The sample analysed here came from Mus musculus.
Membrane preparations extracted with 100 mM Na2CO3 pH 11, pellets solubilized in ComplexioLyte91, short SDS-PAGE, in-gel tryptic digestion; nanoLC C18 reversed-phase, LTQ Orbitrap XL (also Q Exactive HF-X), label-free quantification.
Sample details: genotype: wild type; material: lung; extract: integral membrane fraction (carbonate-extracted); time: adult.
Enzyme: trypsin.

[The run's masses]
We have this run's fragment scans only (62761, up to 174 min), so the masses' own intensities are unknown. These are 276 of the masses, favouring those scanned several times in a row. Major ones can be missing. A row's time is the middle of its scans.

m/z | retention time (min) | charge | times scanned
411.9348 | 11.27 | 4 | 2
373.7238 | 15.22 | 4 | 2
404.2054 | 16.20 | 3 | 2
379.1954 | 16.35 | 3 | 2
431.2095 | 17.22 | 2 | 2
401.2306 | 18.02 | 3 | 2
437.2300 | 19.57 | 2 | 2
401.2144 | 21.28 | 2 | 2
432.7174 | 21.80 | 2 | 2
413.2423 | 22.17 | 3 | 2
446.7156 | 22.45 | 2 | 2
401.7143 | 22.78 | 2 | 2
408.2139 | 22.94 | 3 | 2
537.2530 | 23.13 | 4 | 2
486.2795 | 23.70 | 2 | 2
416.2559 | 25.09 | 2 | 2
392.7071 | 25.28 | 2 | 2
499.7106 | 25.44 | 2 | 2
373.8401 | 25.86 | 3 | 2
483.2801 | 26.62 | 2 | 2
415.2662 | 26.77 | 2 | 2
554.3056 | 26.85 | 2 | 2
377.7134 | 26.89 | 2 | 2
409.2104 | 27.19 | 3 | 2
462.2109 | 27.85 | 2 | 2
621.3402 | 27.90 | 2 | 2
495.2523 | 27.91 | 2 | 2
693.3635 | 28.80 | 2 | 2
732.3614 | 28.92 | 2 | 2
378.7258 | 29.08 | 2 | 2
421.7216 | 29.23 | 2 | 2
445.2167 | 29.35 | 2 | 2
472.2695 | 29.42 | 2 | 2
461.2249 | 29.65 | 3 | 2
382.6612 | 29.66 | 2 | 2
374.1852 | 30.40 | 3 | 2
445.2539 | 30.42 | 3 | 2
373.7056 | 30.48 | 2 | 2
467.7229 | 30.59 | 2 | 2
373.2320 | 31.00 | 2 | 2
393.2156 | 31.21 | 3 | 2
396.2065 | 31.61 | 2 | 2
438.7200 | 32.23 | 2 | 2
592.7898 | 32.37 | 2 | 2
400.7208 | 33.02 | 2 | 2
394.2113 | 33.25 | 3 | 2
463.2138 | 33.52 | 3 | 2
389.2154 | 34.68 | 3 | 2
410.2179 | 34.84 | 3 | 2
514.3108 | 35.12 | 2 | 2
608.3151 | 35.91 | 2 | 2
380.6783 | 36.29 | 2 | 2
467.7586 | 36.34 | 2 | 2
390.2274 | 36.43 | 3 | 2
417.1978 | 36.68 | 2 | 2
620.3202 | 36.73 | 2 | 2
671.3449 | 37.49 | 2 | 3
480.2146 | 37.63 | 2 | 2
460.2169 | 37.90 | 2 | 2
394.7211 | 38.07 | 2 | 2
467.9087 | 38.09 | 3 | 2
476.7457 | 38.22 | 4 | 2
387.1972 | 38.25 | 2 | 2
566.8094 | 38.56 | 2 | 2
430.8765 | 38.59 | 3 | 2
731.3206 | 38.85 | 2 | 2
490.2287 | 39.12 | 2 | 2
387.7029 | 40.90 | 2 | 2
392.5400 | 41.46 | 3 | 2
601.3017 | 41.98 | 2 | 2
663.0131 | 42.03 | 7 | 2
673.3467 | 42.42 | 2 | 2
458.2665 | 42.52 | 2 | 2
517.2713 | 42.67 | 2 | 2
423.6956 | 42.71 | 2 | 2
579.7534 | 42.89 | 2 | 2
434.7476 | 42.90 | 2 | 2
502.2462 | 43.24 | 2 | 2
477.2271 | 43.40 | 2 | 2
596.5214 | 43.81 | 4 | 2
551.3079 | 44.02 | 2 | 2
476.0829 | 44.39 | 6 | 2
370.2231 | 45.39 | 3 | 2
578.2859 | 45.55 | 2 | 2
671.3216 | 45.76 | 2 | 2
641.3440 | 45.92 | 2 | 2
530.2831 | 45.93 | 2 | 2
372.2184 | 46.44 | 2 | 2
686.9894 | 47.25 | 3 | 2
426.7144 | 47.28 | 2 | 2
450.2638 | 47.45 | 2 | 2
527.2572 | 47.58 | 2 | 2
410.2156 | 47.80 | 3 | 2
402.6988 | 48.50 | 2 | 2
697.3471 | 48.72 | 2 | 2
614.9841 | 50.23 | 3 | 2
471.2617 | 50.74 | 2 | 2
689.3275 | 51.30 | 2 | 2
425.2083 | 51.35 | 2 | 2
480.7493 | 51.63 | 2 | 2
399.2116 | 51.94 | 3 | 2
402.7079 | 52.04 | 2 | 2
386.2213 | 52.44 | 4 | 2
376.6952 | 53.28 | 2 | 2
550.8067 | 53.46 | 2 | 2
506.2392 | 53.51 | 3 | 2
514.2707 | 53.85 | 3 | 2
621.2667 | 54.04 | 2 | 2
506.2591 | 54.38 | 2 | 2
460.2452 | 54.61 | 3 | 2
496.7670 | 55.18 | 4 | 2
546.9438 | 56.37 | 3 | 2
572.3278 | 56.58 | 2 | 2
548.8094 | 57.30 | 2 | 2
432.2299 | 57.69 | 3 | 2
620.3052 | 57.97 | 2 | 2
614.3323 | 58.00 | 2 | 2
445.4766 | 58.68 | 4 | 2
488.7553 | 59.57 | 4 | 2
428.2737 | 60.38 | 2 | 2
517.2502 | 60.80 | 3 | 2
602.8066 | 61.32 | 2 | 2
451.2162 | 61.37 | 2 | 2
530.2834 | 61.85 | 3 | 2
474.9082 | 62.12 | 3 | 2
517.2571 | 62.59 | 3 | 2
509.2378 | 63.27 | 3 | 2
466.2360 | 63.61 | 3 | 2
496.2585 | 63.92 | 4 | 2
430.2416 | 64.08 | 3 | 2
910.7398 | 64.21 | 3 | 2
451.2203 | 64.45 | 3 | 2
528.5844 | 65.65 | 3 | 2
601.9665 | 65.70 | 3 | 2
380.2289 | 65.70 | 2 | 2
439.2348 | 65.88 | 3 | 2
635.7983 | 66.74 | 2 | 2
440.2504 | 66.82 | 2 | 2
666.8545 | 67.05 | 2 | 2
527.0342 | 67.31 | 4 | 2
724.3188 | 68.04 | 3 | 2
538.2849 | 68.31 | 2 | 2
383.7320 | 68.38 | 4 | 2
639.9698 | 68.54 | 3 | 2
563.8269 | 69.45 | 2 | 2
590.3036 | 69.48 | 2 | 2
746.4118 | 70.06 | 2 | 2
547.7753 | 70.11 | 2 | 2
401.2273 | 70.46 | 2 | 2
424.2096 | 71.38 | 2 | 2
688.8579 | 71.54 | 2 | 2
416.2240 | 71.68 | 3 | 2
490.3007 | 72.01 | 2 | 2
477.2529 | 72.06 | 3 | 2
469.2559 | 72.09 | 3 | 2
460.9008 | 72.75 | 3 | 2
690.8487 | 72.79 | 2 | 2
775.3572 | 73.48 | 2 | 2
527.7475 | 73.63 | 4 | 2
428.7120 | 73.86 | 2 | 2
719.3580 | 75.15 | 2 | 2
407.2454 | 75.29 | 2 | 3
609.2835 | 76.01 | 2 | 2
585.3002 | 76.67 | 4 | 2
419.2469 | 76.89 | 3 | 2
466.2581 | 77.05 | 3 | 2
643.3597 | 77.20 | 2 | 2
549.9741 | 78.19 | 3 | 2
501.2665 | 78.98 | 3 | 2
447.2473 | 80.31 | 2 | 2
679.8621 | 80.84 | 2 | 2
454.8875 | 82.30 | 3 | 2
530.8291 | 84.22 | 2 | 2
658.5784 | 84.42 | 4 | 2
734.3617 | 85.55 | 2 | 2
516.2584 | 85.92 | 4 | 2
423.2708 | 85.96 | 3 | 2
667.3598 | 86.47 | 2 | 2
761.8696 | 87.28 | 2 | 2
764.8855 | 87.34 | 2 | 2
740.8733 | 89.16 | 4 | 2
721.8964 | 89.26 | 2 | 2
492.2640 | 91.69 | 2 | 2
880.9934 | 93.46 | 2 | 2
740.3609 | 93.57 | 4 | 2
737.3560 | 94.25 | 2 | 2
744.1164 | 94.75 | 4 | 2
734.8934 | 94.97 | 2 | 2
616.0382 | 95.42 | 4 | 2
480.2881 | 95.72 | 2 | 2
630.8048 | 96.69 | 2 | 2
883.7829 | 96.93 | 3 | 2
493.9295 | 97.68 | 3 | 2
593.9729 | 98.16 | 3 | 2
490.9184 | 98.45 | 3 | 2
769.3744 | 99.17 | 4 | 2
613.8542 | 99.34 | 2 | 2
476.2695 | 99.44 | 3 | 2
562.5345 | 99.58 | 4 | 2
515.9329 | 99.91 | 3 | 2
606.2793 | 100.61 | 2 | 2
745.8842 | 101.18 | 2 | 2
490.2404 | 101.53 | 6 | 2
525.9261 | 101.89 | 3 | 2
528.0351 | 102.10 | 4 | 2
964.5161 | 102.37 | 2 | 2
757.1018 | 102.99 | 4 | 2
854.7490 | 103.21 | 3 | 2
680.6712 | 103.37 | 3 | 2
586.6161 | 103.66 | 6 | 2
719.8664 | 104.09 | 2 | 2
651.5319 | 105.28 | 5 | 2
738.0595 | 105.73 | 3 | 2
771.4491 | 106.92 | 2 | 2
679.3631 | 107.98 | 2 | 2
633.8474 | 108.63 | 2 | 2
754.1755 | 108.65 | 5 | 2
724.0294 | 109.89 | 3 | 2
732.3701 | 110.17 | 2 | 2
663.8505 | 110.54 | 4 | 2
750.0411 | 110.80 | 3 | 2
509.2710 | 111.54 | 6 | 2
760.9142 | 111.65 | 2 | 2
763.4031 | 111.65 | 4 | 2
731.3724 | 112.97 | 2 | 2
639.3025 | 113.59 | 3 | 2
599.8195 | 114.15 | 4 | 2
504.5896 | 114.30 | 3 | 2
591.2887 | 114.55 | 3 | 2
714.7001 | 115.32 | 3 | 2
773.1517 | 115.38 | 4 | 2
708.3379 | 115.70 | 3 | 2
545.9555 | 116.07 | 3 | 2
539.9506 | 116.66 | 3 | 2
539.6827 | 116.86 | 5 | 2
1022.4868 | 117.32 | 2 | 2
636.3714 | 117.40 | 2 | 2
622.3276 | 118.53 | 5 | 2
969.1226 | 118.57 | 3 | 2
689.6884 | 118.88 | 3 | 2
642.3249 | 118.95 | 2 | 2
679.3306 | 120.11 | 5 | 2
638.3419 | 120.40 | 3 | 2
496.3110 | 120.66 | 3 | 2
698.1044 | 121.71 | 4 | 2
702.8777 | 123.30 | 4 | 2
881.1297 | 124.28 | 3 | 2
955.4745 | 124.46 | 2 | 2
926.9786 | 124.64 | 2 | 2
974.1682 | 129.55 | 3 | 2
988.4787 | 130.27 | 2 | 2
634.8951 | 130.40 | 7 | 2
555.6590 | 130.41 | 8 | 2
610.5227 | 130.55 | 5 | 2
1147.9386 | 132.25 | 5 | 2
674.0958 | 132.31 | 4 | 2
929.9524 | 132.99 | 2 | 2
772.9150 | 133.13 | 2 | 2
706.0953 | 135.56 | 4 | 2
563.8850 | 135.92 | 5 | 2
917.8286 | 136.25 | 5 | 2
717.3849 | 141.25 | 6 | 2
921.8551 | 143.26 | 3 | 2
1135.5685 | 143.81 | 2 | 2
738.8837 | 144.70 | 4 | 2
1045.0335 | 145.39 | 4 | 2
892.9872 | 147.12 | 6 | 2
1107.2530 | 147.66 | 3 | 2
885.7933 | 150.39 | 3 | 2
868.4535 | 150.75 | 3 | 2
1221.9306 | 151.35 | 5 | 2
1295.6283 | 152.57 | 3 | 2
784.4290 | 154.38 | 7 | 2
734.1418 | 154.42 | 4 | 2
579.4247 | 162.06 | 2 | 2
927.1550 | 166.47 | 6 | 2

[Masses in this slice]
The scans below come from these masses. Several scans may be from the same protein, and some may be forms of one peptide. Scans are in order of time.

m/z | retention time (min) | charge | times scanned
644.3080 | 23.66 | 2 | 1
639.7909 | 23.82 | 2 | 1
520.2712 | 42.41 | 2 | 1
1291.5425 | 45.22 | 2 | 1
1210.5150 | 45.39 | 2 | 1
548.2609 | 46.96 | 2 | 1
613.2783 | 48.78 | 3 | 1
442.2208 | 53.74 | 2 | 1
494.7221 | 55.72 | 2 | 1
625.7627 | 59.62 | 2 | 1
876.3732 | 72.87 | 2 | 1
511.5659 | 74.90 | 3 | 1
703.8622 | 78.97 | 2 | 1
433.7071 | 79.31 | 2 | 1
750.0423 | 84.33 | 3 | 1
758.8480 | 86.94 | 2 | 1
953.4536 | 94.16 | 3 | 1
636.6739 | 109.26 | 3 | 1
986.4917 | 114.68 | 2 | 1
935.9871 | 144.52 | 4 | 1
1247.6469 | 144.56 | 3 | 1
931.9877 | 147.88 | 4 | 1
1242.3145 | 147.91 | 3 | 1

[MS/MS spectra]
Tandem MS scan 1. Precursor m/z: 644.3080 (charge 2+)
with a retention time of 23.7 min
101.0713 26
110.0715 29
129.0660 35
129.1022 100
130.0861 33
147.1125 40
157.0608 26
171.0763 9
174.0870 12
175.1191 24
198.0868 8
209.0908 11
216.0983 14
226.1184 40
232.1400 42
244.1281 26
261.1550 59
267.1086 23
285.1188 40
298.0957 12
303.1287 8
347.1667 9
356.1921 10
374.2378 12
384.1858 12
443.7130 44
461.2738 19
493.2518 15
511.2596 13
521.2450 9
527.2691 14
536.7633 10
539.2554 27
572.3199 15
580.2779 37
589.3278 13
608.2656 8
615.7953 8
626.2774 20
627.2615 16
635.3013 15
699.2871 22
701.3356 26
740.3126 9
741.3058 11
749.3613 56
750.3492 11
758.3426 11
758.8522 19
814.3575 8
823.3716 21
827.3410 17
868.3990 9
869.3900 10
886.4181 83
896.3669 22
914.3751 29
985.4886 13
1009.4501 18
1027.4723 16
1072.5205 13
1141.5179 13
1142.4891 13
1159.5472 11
Marked peaks: {"147.11": "y1 +K", "261.16": "y2 +N", "374.24": "y3 +L", "461.27": "y4 +S", "589.33": "y5 +Q", "749.36": "y6 +C(cam)", "886.42": "y7 +H", "443.71": "y7++", "985.49": "y8 +V", "493.25": "y8++", "1072.52": "y9 +S", "536.76": "y9++", "1159.55": "y10 +S", "580.28": "y10++", "615.80": "y11++ +A", "129.07": "b2 +GA", "216.10": "b3 +S", "303.13": "b4 +S", "539.26": "b6 +VH", "699.29": "b7 +C(cam)", "827.34": "b8 +Q", "914.38": "b9 +S", "1027.47": "b10 +L", "1141.52": "b11 +N", "129.10": "y1-H2O", "130.09": "y1-NH3", "244.13": "y2-NH3", "868.40": "y7-H2O", "869.39": "y7-NH3", "198.09": "b3-H2O", "285.12": "b4-H2O", "384.19": "b5-H2O", "521.25": "b6-H2O", "896.37": "b9-H2O", "1009.45": "b10-H2O", "101.07": "a2", "511.26": "a6", "635.30": "p-H2O++", "298.10": "int. HC(cam)", "110.07": "Imm-H"}
Sequences that fit:
  GASSVHC(cam)QSLNK	confident
From: Complement component receptor 1-like protein (Cr1l, Q64735)

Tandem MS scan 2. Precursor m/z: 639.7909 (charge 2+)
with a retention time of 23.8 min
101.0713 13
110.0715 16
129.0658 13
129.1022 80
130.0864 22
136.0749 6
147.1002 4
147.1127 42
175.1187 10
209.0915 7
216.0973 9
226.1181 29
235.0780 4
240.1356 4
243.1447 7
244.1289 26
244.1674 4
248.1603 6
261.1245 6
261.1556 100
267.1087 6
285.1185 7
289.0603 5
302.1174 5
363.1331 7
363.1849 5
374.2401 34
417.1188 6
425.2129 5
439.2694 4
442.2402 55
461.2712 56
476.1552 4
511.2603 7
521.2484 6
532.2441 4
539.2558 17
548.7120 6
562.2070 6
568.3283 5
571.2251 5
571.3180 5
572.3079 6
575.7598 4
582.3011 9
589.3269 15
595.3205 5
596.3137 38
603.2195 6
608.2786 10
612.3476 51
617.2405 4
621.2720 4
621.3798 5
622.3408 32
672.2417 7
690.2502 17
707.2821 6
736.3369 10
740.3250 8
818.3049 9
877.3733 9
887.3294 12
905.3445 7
Relative to scan 1, the neutral mass is about 9.03 Da lighter. Shared peaks include that scan's b2, b3, b6, y1, y2, y3, y4 and y5. Shifted by that mass, divided by the ion's charge: that scan's b7 to 690.25, b8 to 818.30, b9 to 905.34, y6 to 740.33, y9++ to 532.24.
Marked peaks: {"147.11": "y1 +K", "261.16": "y2 +N", "374.24": "y3 +L", "461.27": "y4 +S", "589.33": "y5 +Q", "740.33": "y6 +C(triox)", "532.24": "y9++ +SVH", "575.76": "y10++ +S", "129.07": "b2 +GA", "216.10": "b3 +S", "539.26": "b6 +SVH", "690.25": "b7 +C(triox)", "818.30": "b8 +Q", "905.34": "b9 +S", "129.10": "y1-H2O", "130.09": "y1-NH3", "243.14": "y2-H2O", "244.13": "y2-NH3", "571.32": "y5-H2O", "572.31": "y5-NH3", "285.12": "b4-H2O", "521.25": "b6-H2O", "261.12": "b6-H2O++", "672.24": "b7-H2O", "887.33": "b9-H2O", "101.07": "a2", "511.26": "a6", "289.06": "int. HC(triox)", "417.12": "int. HC(triox)Q", "110.07": "Imm-H"}
Sequences that fit:
  GASSVHC(triox)QSLNK	fairly confident
From: Complement component receptor 1-like protein (Cr1l, Q64735)

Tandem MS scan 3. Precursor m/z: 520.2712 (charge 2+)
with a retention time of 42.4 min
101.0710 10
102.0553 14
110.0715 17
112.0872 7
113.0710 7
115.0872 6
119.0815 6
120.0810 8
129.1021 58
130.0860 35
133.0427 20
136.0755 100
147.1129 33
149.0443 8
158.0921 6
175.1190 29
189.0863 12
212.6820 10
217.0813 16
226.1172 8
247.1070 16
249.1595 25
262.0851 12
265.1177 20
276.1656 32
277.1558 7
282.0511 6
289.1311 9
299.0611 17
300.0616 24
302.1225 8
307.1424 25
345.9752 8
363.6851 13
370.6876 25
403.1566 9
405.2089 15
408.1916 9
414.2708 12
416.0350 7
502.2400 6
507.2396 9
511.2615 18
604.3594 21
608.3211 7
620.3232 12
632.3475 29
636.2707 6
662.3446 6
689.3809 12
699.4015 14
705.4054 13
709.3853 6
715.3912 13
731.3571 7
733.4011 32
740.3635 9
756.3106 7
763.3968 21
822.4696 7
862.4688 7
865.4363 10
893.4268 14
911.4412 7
Marked peaks: {"147.11": "y1 +K", "307.14": "y2 +C(cam)", "408.19": "y3 +T", "632.35": "b5", "733.40": "b6 +T", "893.43": "b7 +C(cam)", "129.10": "y1-H2O", "130.09": "y1-NH3", "289.13": "y2-H2O", "502.24": "b4-NH3", "715.39": "b6-H2O", "604.36": "a5", "705.41": "a6", "865.44": "a7", "511.26": "p-H2O++", "101.07": "Imm-Q", "112.09": "Imm-R-NH3", "120.08": "Imm-F", "133.04": "Imm-C(cam)"}
Sequences that fit:
  RQFSITC(cam)K	fairly confident
From: Complement component receptor 1-like protein (Cr1l, Q64735)

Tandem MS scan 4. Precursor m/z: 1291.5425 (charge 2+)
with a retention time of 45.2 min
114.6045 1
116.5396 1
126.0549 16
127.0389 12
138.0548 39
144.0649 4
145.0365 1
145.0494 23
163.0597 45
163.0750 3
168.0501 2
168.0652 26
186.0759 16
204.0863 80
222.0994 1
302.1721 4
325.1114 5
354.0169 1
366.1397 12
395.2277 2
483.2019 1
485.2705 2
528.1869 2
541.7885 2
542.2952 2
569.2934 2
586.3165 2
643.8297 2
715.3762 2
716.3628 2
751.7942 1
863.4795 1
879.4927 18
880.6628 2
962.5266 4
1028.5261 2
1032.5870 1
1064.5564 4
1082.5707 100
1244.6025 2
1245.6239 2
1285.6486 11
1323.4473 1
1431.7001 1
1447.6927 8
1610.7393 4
Marked peaks: {"395.23": "y3 +TFK", "485.27": "b5", "586.32": "b6 +T", "569.29": "b6-NH3", "715.38": "b7-H2O", "716.36": "b7-NH3", "138.05": "oxonium HexNAc fragment", "144.06": "oxonium HexNAc fragment", "168.07": "oxonium HexNAc-2H2O", "186.08": "oxonium HexNAc-H2O", "204.09": "oxonium HexNAc", "366.14": "oxonium HexHexNAc", "528.19": "oxonium Hex2HexNAc", "541.79": "Y1++", "879.49": "Y0", "1082.57": "Y1", "1285.65": "Y2", "1447.69": "Y3", "542.30": "Y1++ M+1"}
Sequences that fit:
  LASN(HexNAc2Hex8)VTFK	fairly confident
From: Adhesion G protein-coupled receptor E5 (Adgre5, Q9Z0M6)

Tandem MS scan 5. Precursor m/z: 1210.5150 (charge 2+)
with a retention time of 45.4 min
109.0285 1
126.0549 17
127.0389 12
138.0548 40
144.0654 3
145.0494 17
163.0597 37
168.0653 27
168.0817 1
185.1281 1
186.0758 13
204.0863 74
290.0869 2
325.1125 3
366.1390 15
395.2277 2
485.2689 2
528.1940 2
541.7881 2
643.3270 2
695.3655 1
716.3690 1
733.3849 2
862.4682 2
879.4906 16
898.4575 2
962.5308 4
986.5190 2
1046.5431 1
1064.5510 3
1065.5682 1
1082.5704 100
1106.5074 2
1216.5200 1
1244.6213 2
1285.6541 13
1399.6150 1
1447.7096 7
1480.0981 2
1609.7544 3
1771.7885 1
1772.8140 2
Marked peaks: {"395.23": "y3 +TFK", "695.37": "y6 +SNV", "185.13": "b2 +LA", "485.27": "b5 +SNV", "733.38": "b7 +TF", "138.05": "oxonium HexNAc fragment", "144.07": "oxonium HexNAc fragment", "168.07": "oxonium HexNAc-2H2O", "186.08": "oxonium HexNAc-H2O", "204.09": "oxonium HexNAc", "366.14": "oxonium HexHexNAc", "528.19": "oxonium Hex2HexNAc", "541.79": "Y1++", "643.33": "Y2++", "879.49": "Y0", "1082.57": "Y1", "1285.65": "Y2", "1447.71": "Y3", "1609.75": "Y4", "1771.79": "Y5"}
Sequences that fit:
  LASN(HexNAc2Hex7)VTFK	fairly confident
From: Adhesion G protein-coupled receptor E5 (Adgre5, Q9Z0M6)

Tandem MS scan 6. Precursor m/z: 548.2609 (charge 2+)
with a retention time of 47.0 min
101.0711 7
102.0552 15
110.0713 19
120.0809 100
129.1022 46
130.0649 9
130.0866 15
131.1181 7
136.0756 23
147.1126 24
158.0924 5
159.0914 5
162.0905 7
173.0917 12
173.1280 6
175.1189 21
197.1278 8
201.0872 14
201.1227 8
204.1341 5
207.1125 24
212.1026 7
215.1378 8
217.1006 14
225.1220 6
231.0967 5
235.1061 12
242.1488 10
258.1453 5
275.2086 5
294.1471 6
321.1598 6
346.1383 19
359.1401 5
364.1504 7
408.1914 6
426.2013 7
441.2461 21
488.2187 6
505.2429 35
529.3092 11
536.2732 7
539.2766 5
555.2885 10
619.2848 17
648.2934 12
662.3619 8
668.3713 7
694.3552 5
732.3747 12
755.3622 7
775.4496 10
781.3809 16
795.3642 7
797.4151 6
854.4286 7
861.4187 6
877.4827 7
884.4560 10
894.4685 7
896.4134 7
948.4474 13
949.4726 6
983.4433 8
Marked peaks: {"147.11": "y1 +K", "294.15": "y2 +M(ox)", "408.19": "y3 +N", "505.24": "y4 +P", "619.28": "y5 +N", "732.37": "y6 +I", "861.42": "y7 +E", "948.45": "y8 +S", "235.11": "b2 +FS", "364.15": "b3 +E", "129.10": "y1-H2O", "130.09": "y1-NH3", "441.25": "y4-CH4SO", "488.22": "y4-NH3", "555.29": "y5-CH4SO", "668.37": "y6-CH4SO", "797.42": "y7-CH4SO", "217.10": "b2-H2O", "346.14": "b3-H2O", "207.11": "a2", "212.10": "int. NP", "359.14": "int. PNM(ox)", "102.06": "Imm-E", "120.08": "Imm-F"}
Sequences that fit:
  FSEINPNM(ox)K	confident
From: Adhesion G protein-coupled receptor E5 (Adgre5, Q9Z0M6)

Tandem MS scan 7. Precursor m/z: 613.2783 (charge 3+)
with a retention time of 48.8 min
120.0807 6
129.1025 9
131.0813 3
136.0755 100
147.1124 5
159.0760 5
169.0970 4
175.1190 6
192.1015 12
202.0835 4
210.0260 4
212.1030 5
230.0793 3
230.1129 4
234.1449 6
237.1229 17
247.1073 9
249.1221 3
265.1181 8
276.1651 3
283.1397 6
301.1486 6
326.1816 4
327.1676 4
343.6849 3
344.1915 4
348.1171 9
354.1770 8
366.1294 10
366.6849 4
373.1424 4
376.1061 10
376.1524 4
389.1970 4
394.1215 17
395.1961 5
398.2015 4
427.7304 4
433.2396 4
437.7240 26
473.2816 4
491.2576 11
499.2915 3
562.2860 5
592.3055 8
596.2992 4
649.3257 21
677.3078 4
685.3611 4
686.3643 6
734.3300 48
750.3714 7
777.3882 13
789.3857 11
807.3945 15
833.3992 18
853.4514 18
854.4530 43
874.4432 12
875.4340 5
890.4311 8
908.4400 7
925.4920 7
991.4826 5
Marked peaks: {"175.12": "y1 +R", "276.17": "y2 +T", "491.26": "y4 +SQ", "592.31": "y5 +T", "649.33": "y6 +G", "750.37": "y7 +T", "807.39": "y8 +G", "908.44": "y9 +T", "265.12": "b2 +YT", "366.68": "y7-H2O++", "789.39": "y8-H2O", "395.20": "y8-H2O++", "890.43": "y9-H2O", "991.48": "y10-H2O", "247.11": "b2-H2O", "376.15": "b3-H2O", "237.12": "a2", "120.08": "Imm-F", "136.08": "Imm-Y"}
Sequences that fit:
  YTEFNSSTTGTGTSQTR	confident
From: Adhesion G protein-coupled receptor E5 (Adgre5, Q9Z0M6)
Probable co-eluting peptide: AGTAAPAPDGLAGR/2 at m/z 612.82, with b3 230.11, b4 301.15, y5 473.28, y7 685.36, y9 853.45

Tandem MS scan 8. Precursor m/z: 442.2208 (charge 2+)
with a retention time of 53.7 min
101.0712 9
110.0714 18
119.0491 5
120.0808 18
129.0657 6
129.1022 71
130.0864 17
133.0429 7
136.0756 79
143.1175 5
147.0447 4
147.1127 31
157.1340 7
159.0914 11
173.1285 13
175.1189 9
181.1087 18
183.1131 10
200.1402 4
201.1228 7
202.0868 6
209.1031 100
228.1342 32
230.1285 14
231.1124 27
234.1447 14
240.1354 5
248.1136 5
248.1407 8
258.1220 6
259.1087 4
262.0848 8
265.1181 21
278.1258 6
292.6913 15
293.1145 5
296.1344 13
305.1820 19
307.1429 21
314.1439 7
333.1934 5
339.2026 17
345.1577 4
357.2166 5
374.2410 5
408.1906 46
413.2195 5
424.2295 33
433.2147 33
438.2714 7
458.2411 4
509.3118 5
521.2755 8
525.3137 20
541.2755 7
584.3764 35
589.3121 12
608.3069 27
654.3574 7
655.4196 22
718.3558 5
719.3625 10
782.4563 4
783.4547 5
Relative to scan 3, the neutral mass is about 156.10 Da lighter. The peaks in common include scan 3's y1, y2 and y3.
Marked peaks: {"147.11": "y1 +K", "307.14": "y2 +C(cam)", "408.19": "y3 +T", "521.28": "y4 +I", "608.31": "y5 +S", "129.10": "y1-H2O", "130.09": "y1-NH3", "258.12": "b2-H2O", "259.11": "b2-NH3", "345.16": "b3-H2O", "458.24": "b4-H2O", "101.07": "a1", "248.14": "a2", "433.21": "p-H2O++", "120.08": "Imm-F", "133.04": "Imm-C(cam)"}
Sequences that fit:
  QFSITC(cam)K	confident
From: Complement component receptor 1-like protein (Cr1l, Q64735)
Probable co-eluting peptide: AGVAPLQVK/2 at m/z 441.77, with b2 129.07, b3 228.13, y3 374.24, b6 509.31, y5 584.38

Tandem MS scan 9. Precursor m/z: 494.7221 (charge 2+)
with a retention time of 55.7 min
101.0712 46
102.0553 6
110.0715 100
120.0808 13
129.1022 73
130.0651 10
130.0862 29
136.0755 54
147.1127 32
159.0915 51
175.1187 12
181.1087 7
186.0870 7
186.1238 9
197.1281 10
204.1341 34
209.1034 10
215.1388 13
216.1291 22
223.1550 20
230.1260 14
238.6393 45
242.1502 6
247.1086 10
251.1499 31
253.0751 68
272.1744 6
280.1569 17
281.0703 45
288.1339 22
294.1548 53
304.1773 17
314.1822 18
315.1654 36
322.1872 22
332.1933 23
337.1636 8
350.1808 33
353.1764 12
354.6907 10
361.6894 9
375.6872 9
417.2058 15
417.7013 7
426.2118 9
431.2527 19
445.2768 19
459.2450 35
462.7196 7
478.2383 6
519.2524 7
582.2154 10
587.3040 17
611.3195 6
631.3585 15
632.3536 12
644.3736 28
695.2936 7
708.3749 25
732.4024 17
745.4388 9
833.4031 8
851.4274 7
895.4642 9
Marked peaks: {"147.11": "y1 +K", "611.32": "y5", "708.37": "y6 +P", "354.69": "y6++", "281.07": "b2 +C(pyrocam)H", "582.22": "b5 +PGF", "695.29": "b6 +I", "129.10": "y1-H2O", "130.09": "y1-NH3", "644.37": "y6-CH4SO", "253.08": "a2", "462.72": "p-CH4SO++", "110.07": "Imm-H", "120.08": "Imm-F"}
Sequences that fit:
  C(pyrocam)HPGFIM(ox)K	leaning
From: Complement component receptor 1-like protein (Cr1l, Q64735), if the peptide is right

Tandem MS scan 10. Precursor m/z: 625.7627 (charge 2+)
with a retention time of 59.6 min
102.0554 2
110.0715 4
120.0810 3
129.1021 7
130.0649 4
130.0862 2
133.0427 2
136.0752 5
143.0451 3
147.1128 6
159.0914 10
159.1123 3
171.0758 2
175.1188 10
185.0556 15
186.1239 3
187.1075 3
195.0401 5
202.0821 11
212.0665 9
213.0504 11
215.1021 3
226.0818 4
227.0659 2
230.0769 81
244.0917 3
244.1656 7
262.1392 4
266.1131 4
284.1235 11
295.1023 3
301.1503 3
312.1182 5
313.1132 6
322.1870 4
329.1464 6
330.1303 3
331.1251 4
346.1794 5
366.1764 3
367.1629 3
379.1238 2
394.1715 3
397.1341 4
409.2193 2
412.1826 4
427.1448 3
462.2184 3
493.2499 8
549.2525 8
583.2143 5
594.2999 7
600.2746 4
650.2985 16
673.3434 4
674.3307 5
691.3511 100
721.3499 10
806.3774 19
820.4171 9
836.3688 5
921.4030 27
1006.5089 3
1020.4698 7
Marked peaks: {"147.11": "y1 +K", "262.14": "y2 +D", "462.22": "y4 +AE", "549.25": "y5 +S", "650.30": "y6 +T", "227.07": "b2 +(pyro)-QD", "129.10": "y1-H2O", "130.09": "y1-NH3", "397.13": "b4-H2O", "583.21": "b5-H2O", "102.06": "Imm-E", "159.09": "Imm-W"}
Sequences that fit:
  (pyro)-QDSTWTSAEDK	fairly confident
From: Complement component receptor 1-like protein (Cr1l, Q64735)

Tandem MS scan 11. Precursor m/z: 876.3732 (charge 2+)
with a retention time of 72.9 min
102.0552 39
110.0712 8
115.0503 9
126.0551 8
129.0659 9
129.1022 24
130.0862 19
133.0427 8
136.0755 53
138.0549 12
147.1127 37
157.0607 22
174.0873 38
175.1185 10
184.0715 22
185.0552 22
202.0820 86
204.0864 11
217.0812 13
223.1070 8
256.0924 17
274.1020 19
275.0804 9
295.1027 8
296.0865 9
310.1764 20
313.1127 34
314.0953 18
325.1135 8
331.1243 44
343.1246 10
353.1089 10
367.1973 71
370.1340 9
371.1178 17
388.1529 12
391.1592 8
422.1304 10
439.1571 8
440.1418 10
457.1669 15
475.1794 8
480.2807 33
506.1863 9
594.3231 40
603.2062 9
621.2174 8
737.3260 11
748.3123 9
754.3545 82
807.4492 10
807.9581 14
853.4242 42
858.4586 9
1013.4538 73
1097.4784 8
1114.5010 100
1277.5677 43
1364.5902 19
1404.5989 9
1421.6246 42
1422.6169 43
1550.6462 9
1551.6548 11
Marked peaks: {"147.11": "y1 +K", "310.18": "y2 +Y", "367.20": "y3 +G", "480.28": "y4 +L", "594.32": "y5 +N", "754.35": "y6 +C(cam)", "853.42": "y7 +V", "1013.45": "y8 +C(cam)", "1114.50": "y9 +T", "1277.57": "y10 +Y", "1364.59": "y11 +S", "1421.62": "y12 +G", "1550.65": "y13 +E", "202.08": "b2 +NS", "331.12": "b3 +E", "475.18": "b5 +GS", "129.10": "y1-H2O", "130.09": "y1-NH3", "737.33": "y6-NH3", "1097.48": "y9-NH3", "1404.60": "y12-NH3", "184.07": "b2-H2O", "185.06": "b2-NH3", "313.11": "b3-H2O", "314.10": "b3-NH3", "370.13": "b4-H2O", "371.12": "b4-NH3", "457.17": "b5-H2O", "621.22": "b6-NH3", "174.09": "a2", "217.08": "int. SE", "256.09": "int. SEG-H2O", "274.10": "int. SEG", "275.08": "int. C(cam)N", "102.06": "Imm-E", "133.04": "Imm-C(cam)", "136.08": "Imm-Y", "1422.62": "y12 M+1", "1551.65": "y13 M+1"}
Sequences that fit:
  NSEGSYTC(cam)VC(cam)NLGYK	confident
From: Adhesion G protein-coupled receptor E5 (Adgre5, Q9Z0M6)

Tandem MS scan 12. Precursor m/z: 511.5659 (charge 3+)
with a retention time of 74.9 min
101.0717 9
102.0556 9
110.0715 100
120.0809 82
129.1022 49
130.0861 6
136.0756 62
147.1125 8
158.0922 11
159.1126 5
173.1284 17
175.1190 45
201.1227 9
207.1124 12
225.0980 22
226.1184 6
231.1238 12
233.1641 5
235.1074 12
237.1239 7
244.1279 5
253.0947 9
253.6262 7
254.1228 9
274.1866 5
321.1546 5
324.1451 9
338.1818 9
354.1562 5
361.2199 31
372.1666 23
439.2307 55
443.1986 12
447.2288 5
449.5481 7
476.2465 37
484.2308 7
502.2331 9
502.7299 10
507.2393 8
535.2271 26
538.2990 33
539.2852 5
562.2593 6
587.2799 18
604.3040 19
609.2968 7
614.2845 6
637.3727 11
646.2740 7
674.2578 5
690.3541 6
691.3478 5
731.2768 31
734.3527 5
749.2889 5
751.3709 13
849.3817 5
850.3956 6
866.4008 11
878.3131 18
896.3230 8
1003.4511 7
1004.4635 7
Marked peaks: {"175.12": "y1 +R", "338.18": "y2 +Y", "439.23": "y3 +T", "538.30": "y4 +V", "637.37": "y5 +V", "749.29": "b6", "896.32": "b7 +M(ox)", "158.09": "y1-NH3", "321.15": "y2-NH3", "674.26": "b5-H2O", "731.28": "b6-H2O", "878.31": "b7-H2O", "102.06": "a1", "173.13": "int. VT-CO", "201.12": "int. VT", "447.23": "int. M(ox)VVT", "110.07": "Imm-H", "120.08": "Imm-F", "136.08": "Imm-Y"}
Sequences that fit:
  EDFHYGM(ox)VVTYR	confident
From: Complement component receptor 1-like protein (Cr1l, Q64735)

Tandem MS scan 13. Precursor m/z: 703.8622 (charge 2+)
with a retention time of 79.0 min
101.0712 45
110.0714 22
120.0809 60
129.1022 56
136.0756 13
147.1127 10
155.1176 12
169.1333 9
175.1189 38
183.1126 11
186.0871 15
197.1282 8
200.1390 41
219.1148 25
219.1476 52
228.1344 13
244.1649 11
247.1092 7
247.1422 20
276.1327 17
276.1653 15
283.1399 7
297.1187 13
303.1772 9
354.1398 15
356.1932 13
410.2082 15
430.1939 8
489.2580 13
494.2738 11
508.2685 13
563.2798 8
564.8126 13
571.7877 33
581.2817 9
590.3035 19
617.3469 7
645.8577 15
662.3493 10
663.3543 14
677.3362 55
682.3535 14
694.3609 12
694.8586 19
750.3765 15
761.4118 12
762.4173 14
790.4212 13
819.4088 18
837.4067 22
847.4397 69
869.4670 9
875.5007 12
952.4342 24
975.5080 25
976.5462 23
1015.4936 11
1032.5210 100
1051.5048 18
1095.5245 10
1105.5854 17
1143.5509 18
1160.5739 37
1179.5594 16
Marked peaks: {"175.12": "y1 +R", "303.18": "y2 +Q", "489.26": "y3 +W", "590.30": "y4 +T", "677.34": "y5 +S", "790.42": "y6 +L", "847.44": "y7 +G", "975.51": "y8 +Q", "1032.52": "y9 +G", "1160.57": "y10 +Q", "247.14": "b2 +VF", "1015.49": "y9-NH3", "1143.55": "y10-NH3", "571.79": "y10-H2O++", "219.15": "a2", "694.86": "p-H2O++", "186.09": "int. QG", "276.13": "int. FQ", "356.19": "int. GQGL", "101.07": "Imm-Q", "120.08": "Imm-F"}
Sequences that fit:
  VFQGQGLSTWQR	confident
From: Adhesion G protein-coupled receptor E5 (Adgre5, Q9Z0M6)

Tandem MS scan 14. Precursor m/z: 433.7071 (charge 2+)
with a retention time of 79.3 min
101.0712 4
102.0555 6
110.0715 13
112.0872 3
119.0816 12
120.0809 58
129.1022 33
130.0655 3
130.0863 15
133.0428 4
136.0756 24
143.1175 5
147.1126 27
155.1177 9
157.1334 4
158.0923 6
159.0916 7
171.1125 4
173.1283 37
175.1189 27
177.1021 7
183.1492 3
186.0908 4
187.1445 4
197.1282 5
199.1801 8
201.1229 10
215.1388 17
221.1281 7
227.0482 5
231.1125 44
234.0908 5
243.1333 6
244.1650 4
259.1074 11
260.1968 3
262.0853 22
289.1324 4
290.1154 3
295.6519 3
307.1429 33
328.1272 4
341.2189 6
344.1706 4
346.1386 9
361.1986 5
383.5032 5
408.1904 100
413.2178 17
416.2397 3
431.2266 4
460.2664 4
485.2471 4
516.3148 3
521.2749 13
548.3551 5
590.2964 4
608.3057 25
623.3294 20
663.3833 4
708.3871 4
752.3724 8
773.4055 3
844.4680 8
Relative to scan 8, this peptide measures about 17.03 Da lighter. The peaks in common include scan 8's y1, y2, y3, y4 and y5.
Marked peaks: {"147.11": "y1 +K", "307.14": "y2 +C(cam)", "408.19": "y3 +T", "521.27": "y4 +I", "608.31": "y5 +S", "259.11": "b2 +(pyro)-QF", "346.14": "b3 +S", "129.10": "y1-H2O", "130.09": "y1-NH3", "289.13": "y2-H2O", "290.12": "y2-NH3", "590.30": "y5-H2O", "295.65": "y5-H2O++", "328.13": "b3-H2O", "231.11": "a2", "173.13": "int. SI-CO", "187.14": "int. IT-CO", "197.13": "int. IT-H2O", "201.12": "int. SI", "215.14": "int. IT", "234.09": "int. TC(cam)-CO", "262.09": "int. TC(cam)", "101.07": "Imm-Q", "120.08": "Imm-F", "133.04": "Imm-C(cam)"}
Sequences that fit:
  (pyro)-QFSITC(cam)K	confident
From: Complement component receptor 1-like protein (Cr1l, Q64735)

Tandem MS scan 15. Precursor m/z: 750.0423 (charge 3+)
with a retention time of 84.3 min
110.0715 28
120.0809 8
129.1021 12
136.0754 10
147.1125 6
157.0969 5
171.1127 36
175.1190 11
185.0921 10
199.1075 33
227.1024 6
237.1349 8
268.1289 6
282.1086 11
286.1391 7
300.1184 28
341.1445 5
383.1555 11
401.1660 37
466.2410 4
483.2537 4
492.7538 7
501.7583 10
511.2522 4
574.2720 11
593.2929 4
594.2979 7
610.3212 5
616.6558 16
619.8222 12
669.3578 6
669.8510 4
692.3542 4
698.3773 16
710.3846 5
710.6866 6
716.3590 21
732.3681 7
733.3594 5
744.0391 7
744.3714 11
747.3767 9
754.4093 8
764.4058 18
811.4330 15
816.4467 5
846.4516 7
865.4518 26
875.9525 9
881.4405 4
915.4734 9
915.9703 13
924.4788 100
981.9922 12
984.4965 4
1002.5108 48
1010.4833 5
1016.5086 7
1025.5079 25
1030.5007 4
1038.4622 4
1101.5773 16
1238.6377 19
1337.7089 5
Marked peaks: {"175.12": "y1 +R", "466.24": "y4 +FGS", "594.30": "y5 +Q", "764.41": "y7 +GI", "865.45": "y8 +T", "1002.51": "y9 +H", "501.76": "y9++", "1101.58": "y10 +V", "1238.64": "y11 +H", "619.82": "y11++", "1337.71": "y12 +V", "669.36": "y12++", "754.41": "y14++ +GL", "811.43": "y15++ +N", "875.95": "y16++ +E", "924.48": "y17++ +P", "981.99": "y18++ +D", "1025.51": "y19++ +S", "716.36": "y20+++ +P", "199.11": "b2 +TP", "286.14": "b3 +S", "401.17": "b4 +D", "1010.48": "b10", "574.27": "b11++ +H", "747.38": "y7-NH3", "984.50": "y9-H2O", "492.75": "y9-H2O++", "915.47": "y17-H2O++", "915.97": "y17-NH3++", "1016.51": "y19-H2O++", "268.13": "b3-H2O", "383.16": "b4-H2O", "171.11": "a2", "744.04": "p-H2O+++", "744.37": "p-NH3+++", "157.10": "int. PS-CO", "185.09": "int. PS", "227.10": "int. PE", "237.13": "int. VH", "282.11": "int. PSD-H2O", "300.12": "int. PSD", "341.14": "int. PEN", "511.25": "int. PENGL", "610.32": "int. PENGLV", "110.07": "Imm-H", "120.08": "Imm-F"}
Sequences that fit:
  TPSDPENGLVHVHTGIQFGSR	confident
From: Complement component receptor 1-like protein (Cr1l, Q64735)

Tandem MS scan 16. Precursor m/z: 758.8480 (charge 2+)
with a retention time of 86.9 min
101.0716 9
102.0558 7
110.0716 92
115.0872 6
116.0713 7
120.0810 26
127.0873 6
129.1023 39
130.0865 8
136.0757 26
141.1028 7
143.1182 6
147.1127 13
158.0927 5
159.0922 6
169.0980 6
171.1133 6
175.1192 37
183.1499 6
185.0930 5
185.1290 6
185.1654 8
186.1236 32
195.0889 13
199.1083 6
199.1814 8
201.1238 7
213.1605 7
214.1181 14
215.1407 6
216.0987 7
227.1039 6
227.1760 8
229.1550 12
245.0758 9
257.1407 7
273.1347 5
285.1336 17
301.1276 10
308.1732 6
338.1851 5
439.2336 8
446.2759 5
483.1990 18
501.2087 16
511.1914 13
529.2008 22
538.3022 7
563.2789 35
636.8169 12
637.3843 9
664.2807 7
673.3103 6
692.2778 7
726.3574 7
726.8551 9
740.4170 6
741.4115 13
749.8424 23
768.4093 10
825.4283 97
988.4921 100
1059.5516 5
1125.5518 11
Relative to scan 12, the neutral mass is about 15.99 Da lighter. Recurring here: scan 12's y1, y2, y3 and y4.
Marked peaks: {"175.12": "y1 +R", "338.19": "y2 +Y", "439.23": "y3 +T", "538.30": "y4 +V", "768.41": "y6 +MV", "825.43": "y7 +G", "988.49": "y8 +Y", "1125.55": "y9 +H", "563.28": "y9++", "636.82": "y10++ +F", "245.08": "b2 +ED", "529.20": "b4 +FH", "692.28": "b5 +Y", "158.09": "y1-NH3", "511.19": "b4-H2O", "102.06": "a1", "501.21": "a4", "749.84": "p-H2O++", "201.12": "int. VT", "257.14": "int. FH-CO", "273.13": "int. HY-CO", "285.13": "int. FH", "301.13": "int. HY", "110.07": "Imm-H", "120.08": "Imm-F", "136.08": "Imm-Y"}
Sequences that fit:
  EDFHYGMVVTYR	confident
From: Complement component receptor 1-like protein (Cr1l, Q64735)

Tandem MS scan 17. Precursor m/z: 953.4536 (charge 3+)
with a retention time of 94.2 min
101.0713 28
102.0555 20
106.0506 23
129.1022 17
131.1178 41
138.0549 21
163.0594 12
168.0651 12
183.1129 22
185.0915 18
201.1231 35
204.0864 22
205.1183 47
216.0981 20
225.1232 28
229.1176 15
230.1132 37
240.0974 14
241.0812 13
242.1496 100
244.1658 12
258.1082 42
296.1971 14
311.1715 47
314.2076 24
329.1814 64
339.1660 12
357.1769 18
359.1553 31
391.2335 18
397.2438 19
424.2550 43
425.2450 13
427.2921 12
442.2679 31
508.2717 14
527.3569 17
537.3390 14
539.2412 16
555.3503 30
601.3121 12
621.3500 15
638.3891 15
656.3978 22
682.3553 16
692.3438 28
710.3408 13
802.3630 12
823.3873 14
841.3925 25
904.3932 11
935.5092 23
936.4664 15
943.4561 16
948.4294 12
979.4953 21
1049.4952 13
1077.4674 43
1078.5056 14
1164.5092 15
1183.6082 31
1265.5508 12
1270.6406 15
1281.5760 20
Marked peaks: nothing assigned
Sequences that fit: no peptide assigned

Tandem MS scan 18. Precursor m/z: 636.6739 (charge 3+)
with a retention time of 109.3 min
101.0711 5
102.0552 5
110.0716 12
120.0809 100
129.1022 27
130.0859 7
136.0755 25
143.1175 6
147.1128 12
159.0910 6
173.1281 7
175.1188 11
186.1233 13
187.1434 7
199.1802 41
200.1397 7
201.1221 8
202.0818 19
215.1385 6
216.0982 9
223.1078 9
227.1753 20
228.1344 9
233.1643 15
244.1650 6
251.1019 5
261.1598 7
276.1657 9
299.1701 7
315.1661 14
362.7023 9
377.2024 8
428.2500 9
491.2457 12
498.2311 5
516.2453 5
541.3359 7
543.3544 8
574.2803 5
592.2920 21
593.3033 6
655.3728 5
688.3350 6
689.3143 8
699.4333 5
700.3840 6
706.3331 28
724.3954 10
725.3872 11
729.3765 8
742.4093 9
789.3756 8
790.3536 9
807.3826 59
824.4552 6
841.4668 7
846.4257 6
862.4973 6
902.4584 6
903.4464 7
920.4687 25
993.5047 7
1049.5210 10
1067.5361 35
Marked peaks: {"147.11": "y1 +K", "377.20": "y3 +TE", "491.25": "y4 +N", "592.29": "y5 +T", "706.33": "y6 +N", "807.38": "y7 +T", "920.47": "y8 +L", "1067.54": "y9 +F", "227.18": "b2 +LL", "428.25": "b4 +SN", "541.34": "b5 +I", "655.37": "b6 +N", "742.41": "b7 +S", "129.10": "y1-H2O", "130.09": "y1-NH3", "574.28": "y5-H2O", "689.31": "y6-NH3", "789.38": "y7-H2O", "790.35": "y7-NH3", "902.46": "y8-H2O", "903.45": "y8-NH3", "1049.52": "y9-H2O", "724.40": "b7-H2O", "725.39": "b7-NH3", "824.46": "b8-NH3", "199.18": "a2", "173.13": "int. LS-CO", "187.14": "int. LT-CO", "200.14": "int. NI-CO", "201.12": "int. LS", "202.08": "int. SN", "215.14": "int. LT", "216.10": "int. TN", "228.13": "int. NI", "233.16": "int. FL-CO", "261.16": "int. FL", "315.17": "int. LSN", "102.06": "Imm-E", "120.08": "Imm-F"}
Sequences that fit:
  LLSNINSVFLTNTNTEK	confident
From: Adhesion G protein-coupled receptor E5 (Adgre5, Q9Z0M6)

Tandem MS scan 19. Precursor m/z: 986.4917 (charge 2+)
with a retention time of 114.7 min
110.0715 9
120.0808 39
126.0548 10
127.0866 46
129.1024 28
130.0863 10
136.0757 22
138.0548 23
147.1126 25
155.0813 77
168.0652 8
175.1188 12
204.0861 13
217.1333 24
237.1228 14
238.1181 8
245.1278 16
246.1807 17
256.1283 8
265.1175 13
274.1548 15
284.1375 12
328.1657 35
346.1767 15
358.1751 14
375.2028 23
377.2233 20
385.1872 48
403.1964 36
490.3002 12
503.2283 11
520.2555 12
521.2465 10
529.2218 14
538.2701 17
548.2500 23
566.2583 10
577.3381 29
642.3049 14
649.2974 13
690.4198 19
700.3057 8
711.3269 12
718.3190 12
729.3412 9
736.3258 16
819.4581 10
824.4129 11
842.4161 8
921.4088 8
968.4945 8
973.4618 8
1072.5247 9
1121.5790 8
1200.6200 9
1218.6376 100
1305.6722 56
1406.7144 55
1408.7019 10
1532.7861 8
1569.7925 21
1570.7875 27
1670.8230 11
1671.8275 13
Marked peaks: {"147.11": "y1 +K", "246.18": "y2 +V", "377.22": "y3 +M", "490.30": "y4 +L", "577.34": "y5 +S", "690.42": "y6 +L", "819.46": "y7 +E", "1121.58": "y10 +SNT", "1218.64": "y11 +P", "1305.67": "y12 +S", "1406.71": "y13 +T", "1569.79": "y14 +Y", "1670.82": "y15 +T", "155.08": "b2 +GP", "403.20": "b4 +FT", "566.26": "b5 +Y", "129.10": "y1-H2O", "130.09": "y1-NH3", "1200.62": "y11-H2O", "284.14": "b3-H2O", "385.19": "b4-H2O", "548.25": "b5-H2O", "649.30": "b6-H2O", "736.33": "b7-H2O", "127.09": "a2", "274.15": "a3", "375.20": "a4", "217.13": "int. PF-CO", "237.12": "int. TY-CO", "245.13": "int. PF", "265.12": "int. TY", "328.17": "int. PFT-H2O", "346.18": "int. PFT", "529.22": "int. PSNTE", "642.30": "int. PSNTEL", "120.08": "Imm-F", "136.08": "Imm-Y", "1570.79": "y14 M+1", "1671.83": "y15 M+1"}
Sequences that fit:
  GPFTYTSPSNTELSLMVK	confident
From: Adhesion G protein-coupled receptor E5 (Adgre5, Q9Z0M6)

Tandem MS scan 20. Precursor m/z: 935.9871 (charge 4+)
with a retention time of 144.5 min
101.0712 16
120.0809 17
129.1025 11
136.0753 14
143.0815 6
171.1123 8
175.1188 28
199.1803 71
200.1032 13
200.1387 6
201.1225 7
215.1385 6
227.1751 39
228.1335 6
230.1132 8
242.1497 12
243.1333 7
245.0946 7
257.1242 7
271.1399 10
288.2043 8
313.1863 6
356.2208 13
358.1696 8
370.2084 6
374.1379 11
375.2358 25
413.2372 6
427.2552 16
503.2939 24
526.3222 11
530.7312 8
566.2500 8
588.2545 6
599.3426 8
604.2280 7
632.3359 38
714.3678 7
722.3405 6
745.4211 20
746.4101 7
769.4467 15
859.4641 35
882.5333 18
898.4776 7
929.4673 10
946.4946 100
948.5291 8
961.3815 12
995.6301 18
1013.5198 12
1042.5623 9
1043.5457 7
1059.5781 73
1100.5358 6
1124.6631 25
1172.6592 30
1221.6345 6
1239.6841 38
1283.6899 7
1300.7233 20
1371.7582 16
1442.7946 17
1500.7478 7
Marked peaks: {"175.12": "y1 +R", "288.20": "y2 +L", "375.24": "y3 +S", "503.29": "y4 +Q", "632.34": "y5 +E", "745.42": "y6 +L", "859.46": "y7 +N", "946.49": "y8 +S", "1059.58": "y9 +L", "1172.66": "y10 +L", "1300.72": "y11 +Q", "1371.76": "y12 +A", "1442.79": "y13 +A", "227.18": "b2 +LI", "356.22": "b3 +E", "427.26": "b4 +A", "526.32": "b5 +V", "769.45": "b7 +DK", "882.53": "b8 +L", "1124.66": "b10 +LE", "1239.68": "b11 +D", "1100.54": "b19++", "929.47": "y8-NH3", "1042.56": "y9-NH3", "1283.69": "y11-NH3", "199.18": "a2", "143.08": "int. AA", "171.11": "int. AV", "200.10": "int. AQ", "200.14": "int. QV-CO", "201.12": "int. LS", "215.14": "int. IE-CO", "228.13": "int. QV", "230.11": "int. TQ", "242.15": "int. QL", "243.13": "int. IE", "245.09": "int. PM(ox)", "257.12": "int. QQ", "271.14": "int. AAQ", "313.19": "int. AQL", "358.17": "int. TQQ", "370.21": "int. QVAA", "374.14": "int. PM(ox)E", "413.24": "int. IEAV", "604.23": "int. PM(ox)ETE", "101.07": "Imm-Q"}
Sequences that fit:
  LIEAVDKLLEDPM(ox)ETETQQVAAQLLSNLEQSLR	confident
From: Adhesion G protein-coupled receptor E5 (Adgre5, Q9Z0M6) (or a close relative)

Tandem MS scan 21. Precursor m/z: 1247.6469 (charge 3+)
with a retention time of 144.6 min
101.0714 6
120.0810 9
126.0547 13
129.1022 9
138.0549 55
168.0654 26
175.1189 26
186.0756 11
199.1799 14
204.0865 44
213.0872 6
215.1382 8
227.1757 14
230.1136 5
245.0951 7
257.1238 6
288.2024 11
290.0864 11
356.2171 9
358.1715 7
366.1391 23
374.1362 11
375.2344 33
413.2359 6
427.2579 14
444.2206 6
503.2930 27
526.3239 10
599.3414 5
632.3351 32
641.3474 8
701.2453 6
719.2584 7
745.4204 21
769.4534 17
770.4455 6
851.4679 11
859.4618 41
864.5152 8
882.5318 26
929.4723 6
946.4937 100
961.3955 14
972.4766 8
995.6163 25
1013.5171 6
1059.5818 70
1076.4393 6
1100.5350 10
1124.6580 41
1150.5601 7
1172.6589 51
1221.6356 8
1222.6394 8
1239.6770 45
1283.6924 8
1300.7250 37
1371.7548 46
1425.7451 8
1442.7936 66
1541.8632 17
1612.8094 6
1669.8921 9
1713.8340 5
The same neutral mass as scan 20, at another charge and at about the same time. Shared peaks include that scan's y6, y7, y8, y9, y10, y11, y12 and y13.
Marked peaks: {"175.12": "y1 +R", "288.20": "y2 +L", "375.23": "y3 +S", "503.29": "y4 +Q", "632.34": "y5 +E", "745.42": "y6 +L", "859.46": "y7 +N", "946.49": "y8 +S", "1059.58": "y9 +L", "1172.66": "y10 +L", "1300.73": "y11 +Q", "1371.75": "y12 +A", "1442.79": "y13 +A", "1541.86": "y14 +V", "227.18": "b2 +LI", "356.22": "b3 +E", "427.26": "b4 +A", "526.32": "b5 +V", "641.35": "b6 +D", "769.45": "b7 +K", "882.53": "b8 +L", "995.62": "b9 +L", "1124.66": "b10 +E", "1239.68": "b11 +D", "1612.81": "b14 +PM(ox)E", "972.48": "b17++ +TET", "1100.54": "b19++ +QQ", "929.47": "y8-NH3", "1283.69": "y11-NH3", "864.52": "b8-H2O", "199.18": "a2", "213.09": "int. DP", "230.11": "int. TQ", "245.10": "int. PM(ox)", "257.12": "int. QQ", "358.17": "int. TQQ", "374.14": "int. PM(ox)E", "413.24": "int. IEAV", "101.07": "Imm-Q"}
Sequences that fit:
  LIEAVDKLLEDPM(ox)ETETQQVAAQLLSNLEQSLR	confident
From: Adhesion G protein-coupled receptor E5 (Adgre5, Q9Z0M6) (or a close relative)

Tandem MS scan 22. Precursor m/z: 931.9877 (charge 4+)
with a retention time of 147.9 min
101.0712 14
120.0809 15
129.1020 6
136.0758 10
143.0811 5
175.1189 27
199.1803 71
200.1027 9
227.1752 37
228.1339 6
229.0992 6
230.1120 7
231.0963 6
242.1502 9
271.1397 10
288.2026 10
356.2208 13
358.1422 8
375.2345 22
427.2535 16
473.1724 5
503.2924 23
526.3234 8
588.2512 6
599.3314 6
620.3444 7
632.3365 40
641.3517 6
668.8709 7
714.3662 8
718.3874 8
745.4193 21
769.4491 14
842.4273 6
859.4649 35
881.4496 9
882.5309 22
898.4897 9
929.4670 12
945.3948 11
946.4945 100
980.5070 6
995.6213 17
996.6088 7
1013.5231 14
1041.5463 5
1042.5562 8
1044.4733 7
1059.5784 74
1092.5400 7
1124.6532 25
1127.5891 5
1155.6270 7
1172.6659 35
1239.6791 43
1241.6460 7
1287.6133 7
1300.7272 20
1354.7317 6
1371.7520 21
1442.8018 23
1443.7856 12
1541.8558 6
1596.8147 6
Compared with scan 21, this peptide measures about 16.00 Da lighter. Recurring here: scan 21's y7, y8, y9, y10, y11, y12, y13 and y14. Shifted by that mass, divided by the ion's charge: that scan's b14 to 1596.81, b19++ to 1092.54.
Marked peaks: {"175.12": "y1 +R", "288.20": "y2 +L", "375.23": "y3 +S", "503.29": "y4 +Q", "632.34": "y5 +E", "745.42": "y6 +L", "859.46": "y7 +N", "946.49": "y8 +S", "1059.58": "y9 +L", "1172.67": "y10 +L", "1300.73": "y11 +Q", "1371.75": "y12 +A", "1442.80": "y13 +A", "1541.86": "y14 +V", "227.18": "b2 +LI", "356.22": "b3 +E", "427.25": "b4 +A", "526.32": "b5 +V", "641.35": "b6 +D", "769.45": "b7 +K", "882.53": "b8 +L", "995.62": "b9 +L", "1124.65": "b10 +E", "1239.68": "b11 +D", "620.34": "b11++", "668.87": "b12++ +P", "1596.81": "b14 +ME", "1092.54": "b19++", "842.43": "y7-NH3", "929.47": "y8-NH3", "1042.56": "y9-NH3", "1155.63": "y10-NH3", "1354.73": "y12-NH3", "199.18": "a2", "143.08": "int. AA", "200.10": "int. AQ", "228.13": "int. QV", "229.10": "int. PM", "230.11": "int. TQ", "231.10": "int. ET", "242.15": "int. QL", "271.14": "int. AAQ", "358.14": "int. PME", "473.17": "int. EDPM", "101.07": "Imm-Q"}
Sequences that fit:
  LIEAVDKLLEDPMETETQQVAAQLLSNLEQSLR	confident
From: Adhesion G protein-coupled receptor E5 (Adgre5, Q9Z0M6) (or a close relative)
Probable co-eluting peptide: YFAGNLASGGAAGATSLC(cam)FVYPLDFAR/3 at m/z 932.79, with y6 718.39, y7 881.45, y9 1127.59, y10 1287.61

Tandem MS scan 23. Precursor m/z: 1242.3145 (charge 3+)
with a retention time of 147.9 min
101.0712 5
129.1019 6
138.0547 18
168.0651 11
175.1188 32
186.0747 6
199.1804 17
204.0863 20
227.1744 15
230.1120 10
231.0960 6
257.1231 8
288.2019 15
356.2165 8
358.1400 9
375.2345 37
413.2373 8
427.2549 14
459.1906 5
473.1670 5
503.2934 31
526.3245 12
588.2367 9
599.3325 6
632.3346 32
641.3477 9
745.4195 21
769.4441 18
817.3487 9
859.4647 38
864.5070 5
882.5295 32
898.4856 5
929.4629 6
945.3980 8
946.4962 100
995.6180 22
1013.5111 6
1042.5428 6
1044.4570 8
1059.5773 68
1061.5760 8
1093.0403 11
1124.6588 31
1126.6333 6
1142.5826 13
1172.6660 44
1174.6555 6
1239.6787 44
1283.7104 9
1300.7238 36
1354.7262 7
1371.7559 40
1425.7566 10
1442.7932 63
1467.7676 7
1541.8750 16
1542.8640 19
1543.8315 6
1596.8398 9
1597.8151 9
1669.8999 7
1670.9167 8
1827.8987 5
The same neutral mass as scan 22, in a different charge state and at about the same time. The peaks in common include that scan's y7, y8, y9, y10, y11, y12, y13 and y14.
Marked peaks: {"175.12": "y1 +R", "288.20": "y2 +L", "375.23": "y3 +S", "503.29": "y4 +Q", "632.33": "y5 +E", "745.42": "y6 +L", "859.46": "y7 +N", "946.50": "y8 +S", "1059.58": "y9 +L", "1172.67": "y10 +L", "1300.72": "y11 +Q", "1371.76": "y12 +A", "1442.79": "y13 +A", "1541.88": "y14 +V", "1669.90": "y15 +Q", "227.17": "b2 +LI", "356.22": "b3 +E", "427.25": "b4 +A", "526.32": "b5 +V", "641.35": "b6 +D", "769.44": "b7 +K", "882.53": "b8 +L", "995.62": "b9 +L", "1124.66": "b10 +E", "1239.68": "b11 +D", "1467.77": "b13 +PM", "1596.84": "b14 +E", "929.46": "y8-NH3", "1042.54": "y9-NH3", "1283.71": "y11-NH3", "1354.73": "y12-NH3", "1425.76": "y13-NH3", "864.51": "b8-H2O", "199.18": "a2", "230.11": "int. TQ", "231.10": "int. ET", "257.12": "int. QQ", "358.14": "int. PME", "413.24": "int. IEAV", "459.19": "int. PMET", "473.17": "int. EDPM", "588.24": "int. PMETE", "101.07": "Imm-Q", "1670.92": "y15 M+1"}
Sequences that fit:
  LIEAVDKLLEDPMETETQQVAAQLLSNLEQSLR	confident
From: Adhesion G protein-coupled receptor E5 (Adgre5, Q9Z0M6) (or a close relative)

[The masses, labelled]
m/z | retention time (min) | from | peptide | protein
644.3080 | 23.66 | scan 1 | GASSVHC(cam)QSLNK | Cr1l
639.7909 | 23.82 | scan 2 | GASSVHC(triox)QSLNK | Cr1l
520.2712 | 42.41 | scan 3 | RQFSITC(cam)K | Cr1l
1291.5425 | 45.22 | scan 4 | LASN(HexNAc2Hex8)VTFK | Adgre5
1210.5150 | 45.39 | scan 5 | LASN(HexNAc2Hex7)VTFK | Adgre5
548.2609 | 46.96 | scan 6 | FSEINPNM(ox)K | Adgre5
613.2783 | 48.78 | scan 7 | YTEFNSSTTGTGTSQTR | Adgre5
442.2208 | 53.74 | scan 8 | QFSITC(cam)K | Cr1l
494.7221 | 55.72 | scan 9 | C(pyrocam)HPGFIM(ox)K (uncertain) | Cr1l, if the peptide is right
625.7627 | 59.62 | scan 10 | (pyro)-QDSTWTSAEDK | Cr1l
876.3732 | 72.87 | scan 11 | NSEGSYTC(cam)VC(cam)NLGYK | Adgre5
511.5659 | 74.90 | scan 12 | EDFHYGM(ox)VVTYR | Cr1l
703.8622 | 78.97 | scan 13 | VFQGQGLSTWQR | Adgre5
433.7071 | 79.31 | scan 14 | (pyro)-QFSITC(cam)K | Cr1l
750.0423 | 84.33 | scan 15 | TPSDPENGLVHVHTGIQFGSR | Cr1l
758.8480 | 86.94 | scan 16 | EDFHYGMVVTYR | Cr1l
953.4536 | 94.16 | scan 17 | not assigned | -
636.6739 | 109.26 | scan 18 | LLSNINSVFLTNTNTEK | Adgre5
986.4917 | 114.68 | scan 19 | GPFTYTSPSNTELSLMVK | Adgre5
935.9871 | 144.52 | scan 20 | LIEAVDKLLEDPM(ox)ETETQQVAAQLLSNLEQSLR | Adgre5 (or a close relative)
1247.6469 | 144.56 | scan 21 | LIEAVDKLLEDPM(ox)ETETQQVAAQLLSNLEQSLR | Adgre5 (or a close relative)
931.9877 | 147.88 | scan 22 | LIEAVDKLLEDPMETETQQVAAQLLSNLEQSLR | Adgre5 (or a close relative)
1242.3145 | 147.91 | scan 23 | LIEAVDKLLEDPMETETQQVAAQLLSNLEQSLR | Adgre5 (or a close relative)

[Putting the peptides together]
- Scans 1, 2, 3, 8, 10, 12, 14, 15 and 16: 6 peptides of Complement component receptor 1-like protein (Cr1l, Q64735). These scans cover residues 122-140, 148-168, 225-236 and 317-328 of its 483 residues. Scan 9 may belong here too.
- Scans 4, 5, 6, 7, 11, 13, 18, 19, 20, 21, 22 and 23: 8 peptides of Adhesion G protein-coupled receptor E5 (Adgre5, Q9Z0M6). These scans cover residues 88-102, 305-337, 346-363, 441-465, 626-637, 706-714 and 793-809 of its 818 residues. 1 of the peptides could also come from a close relative.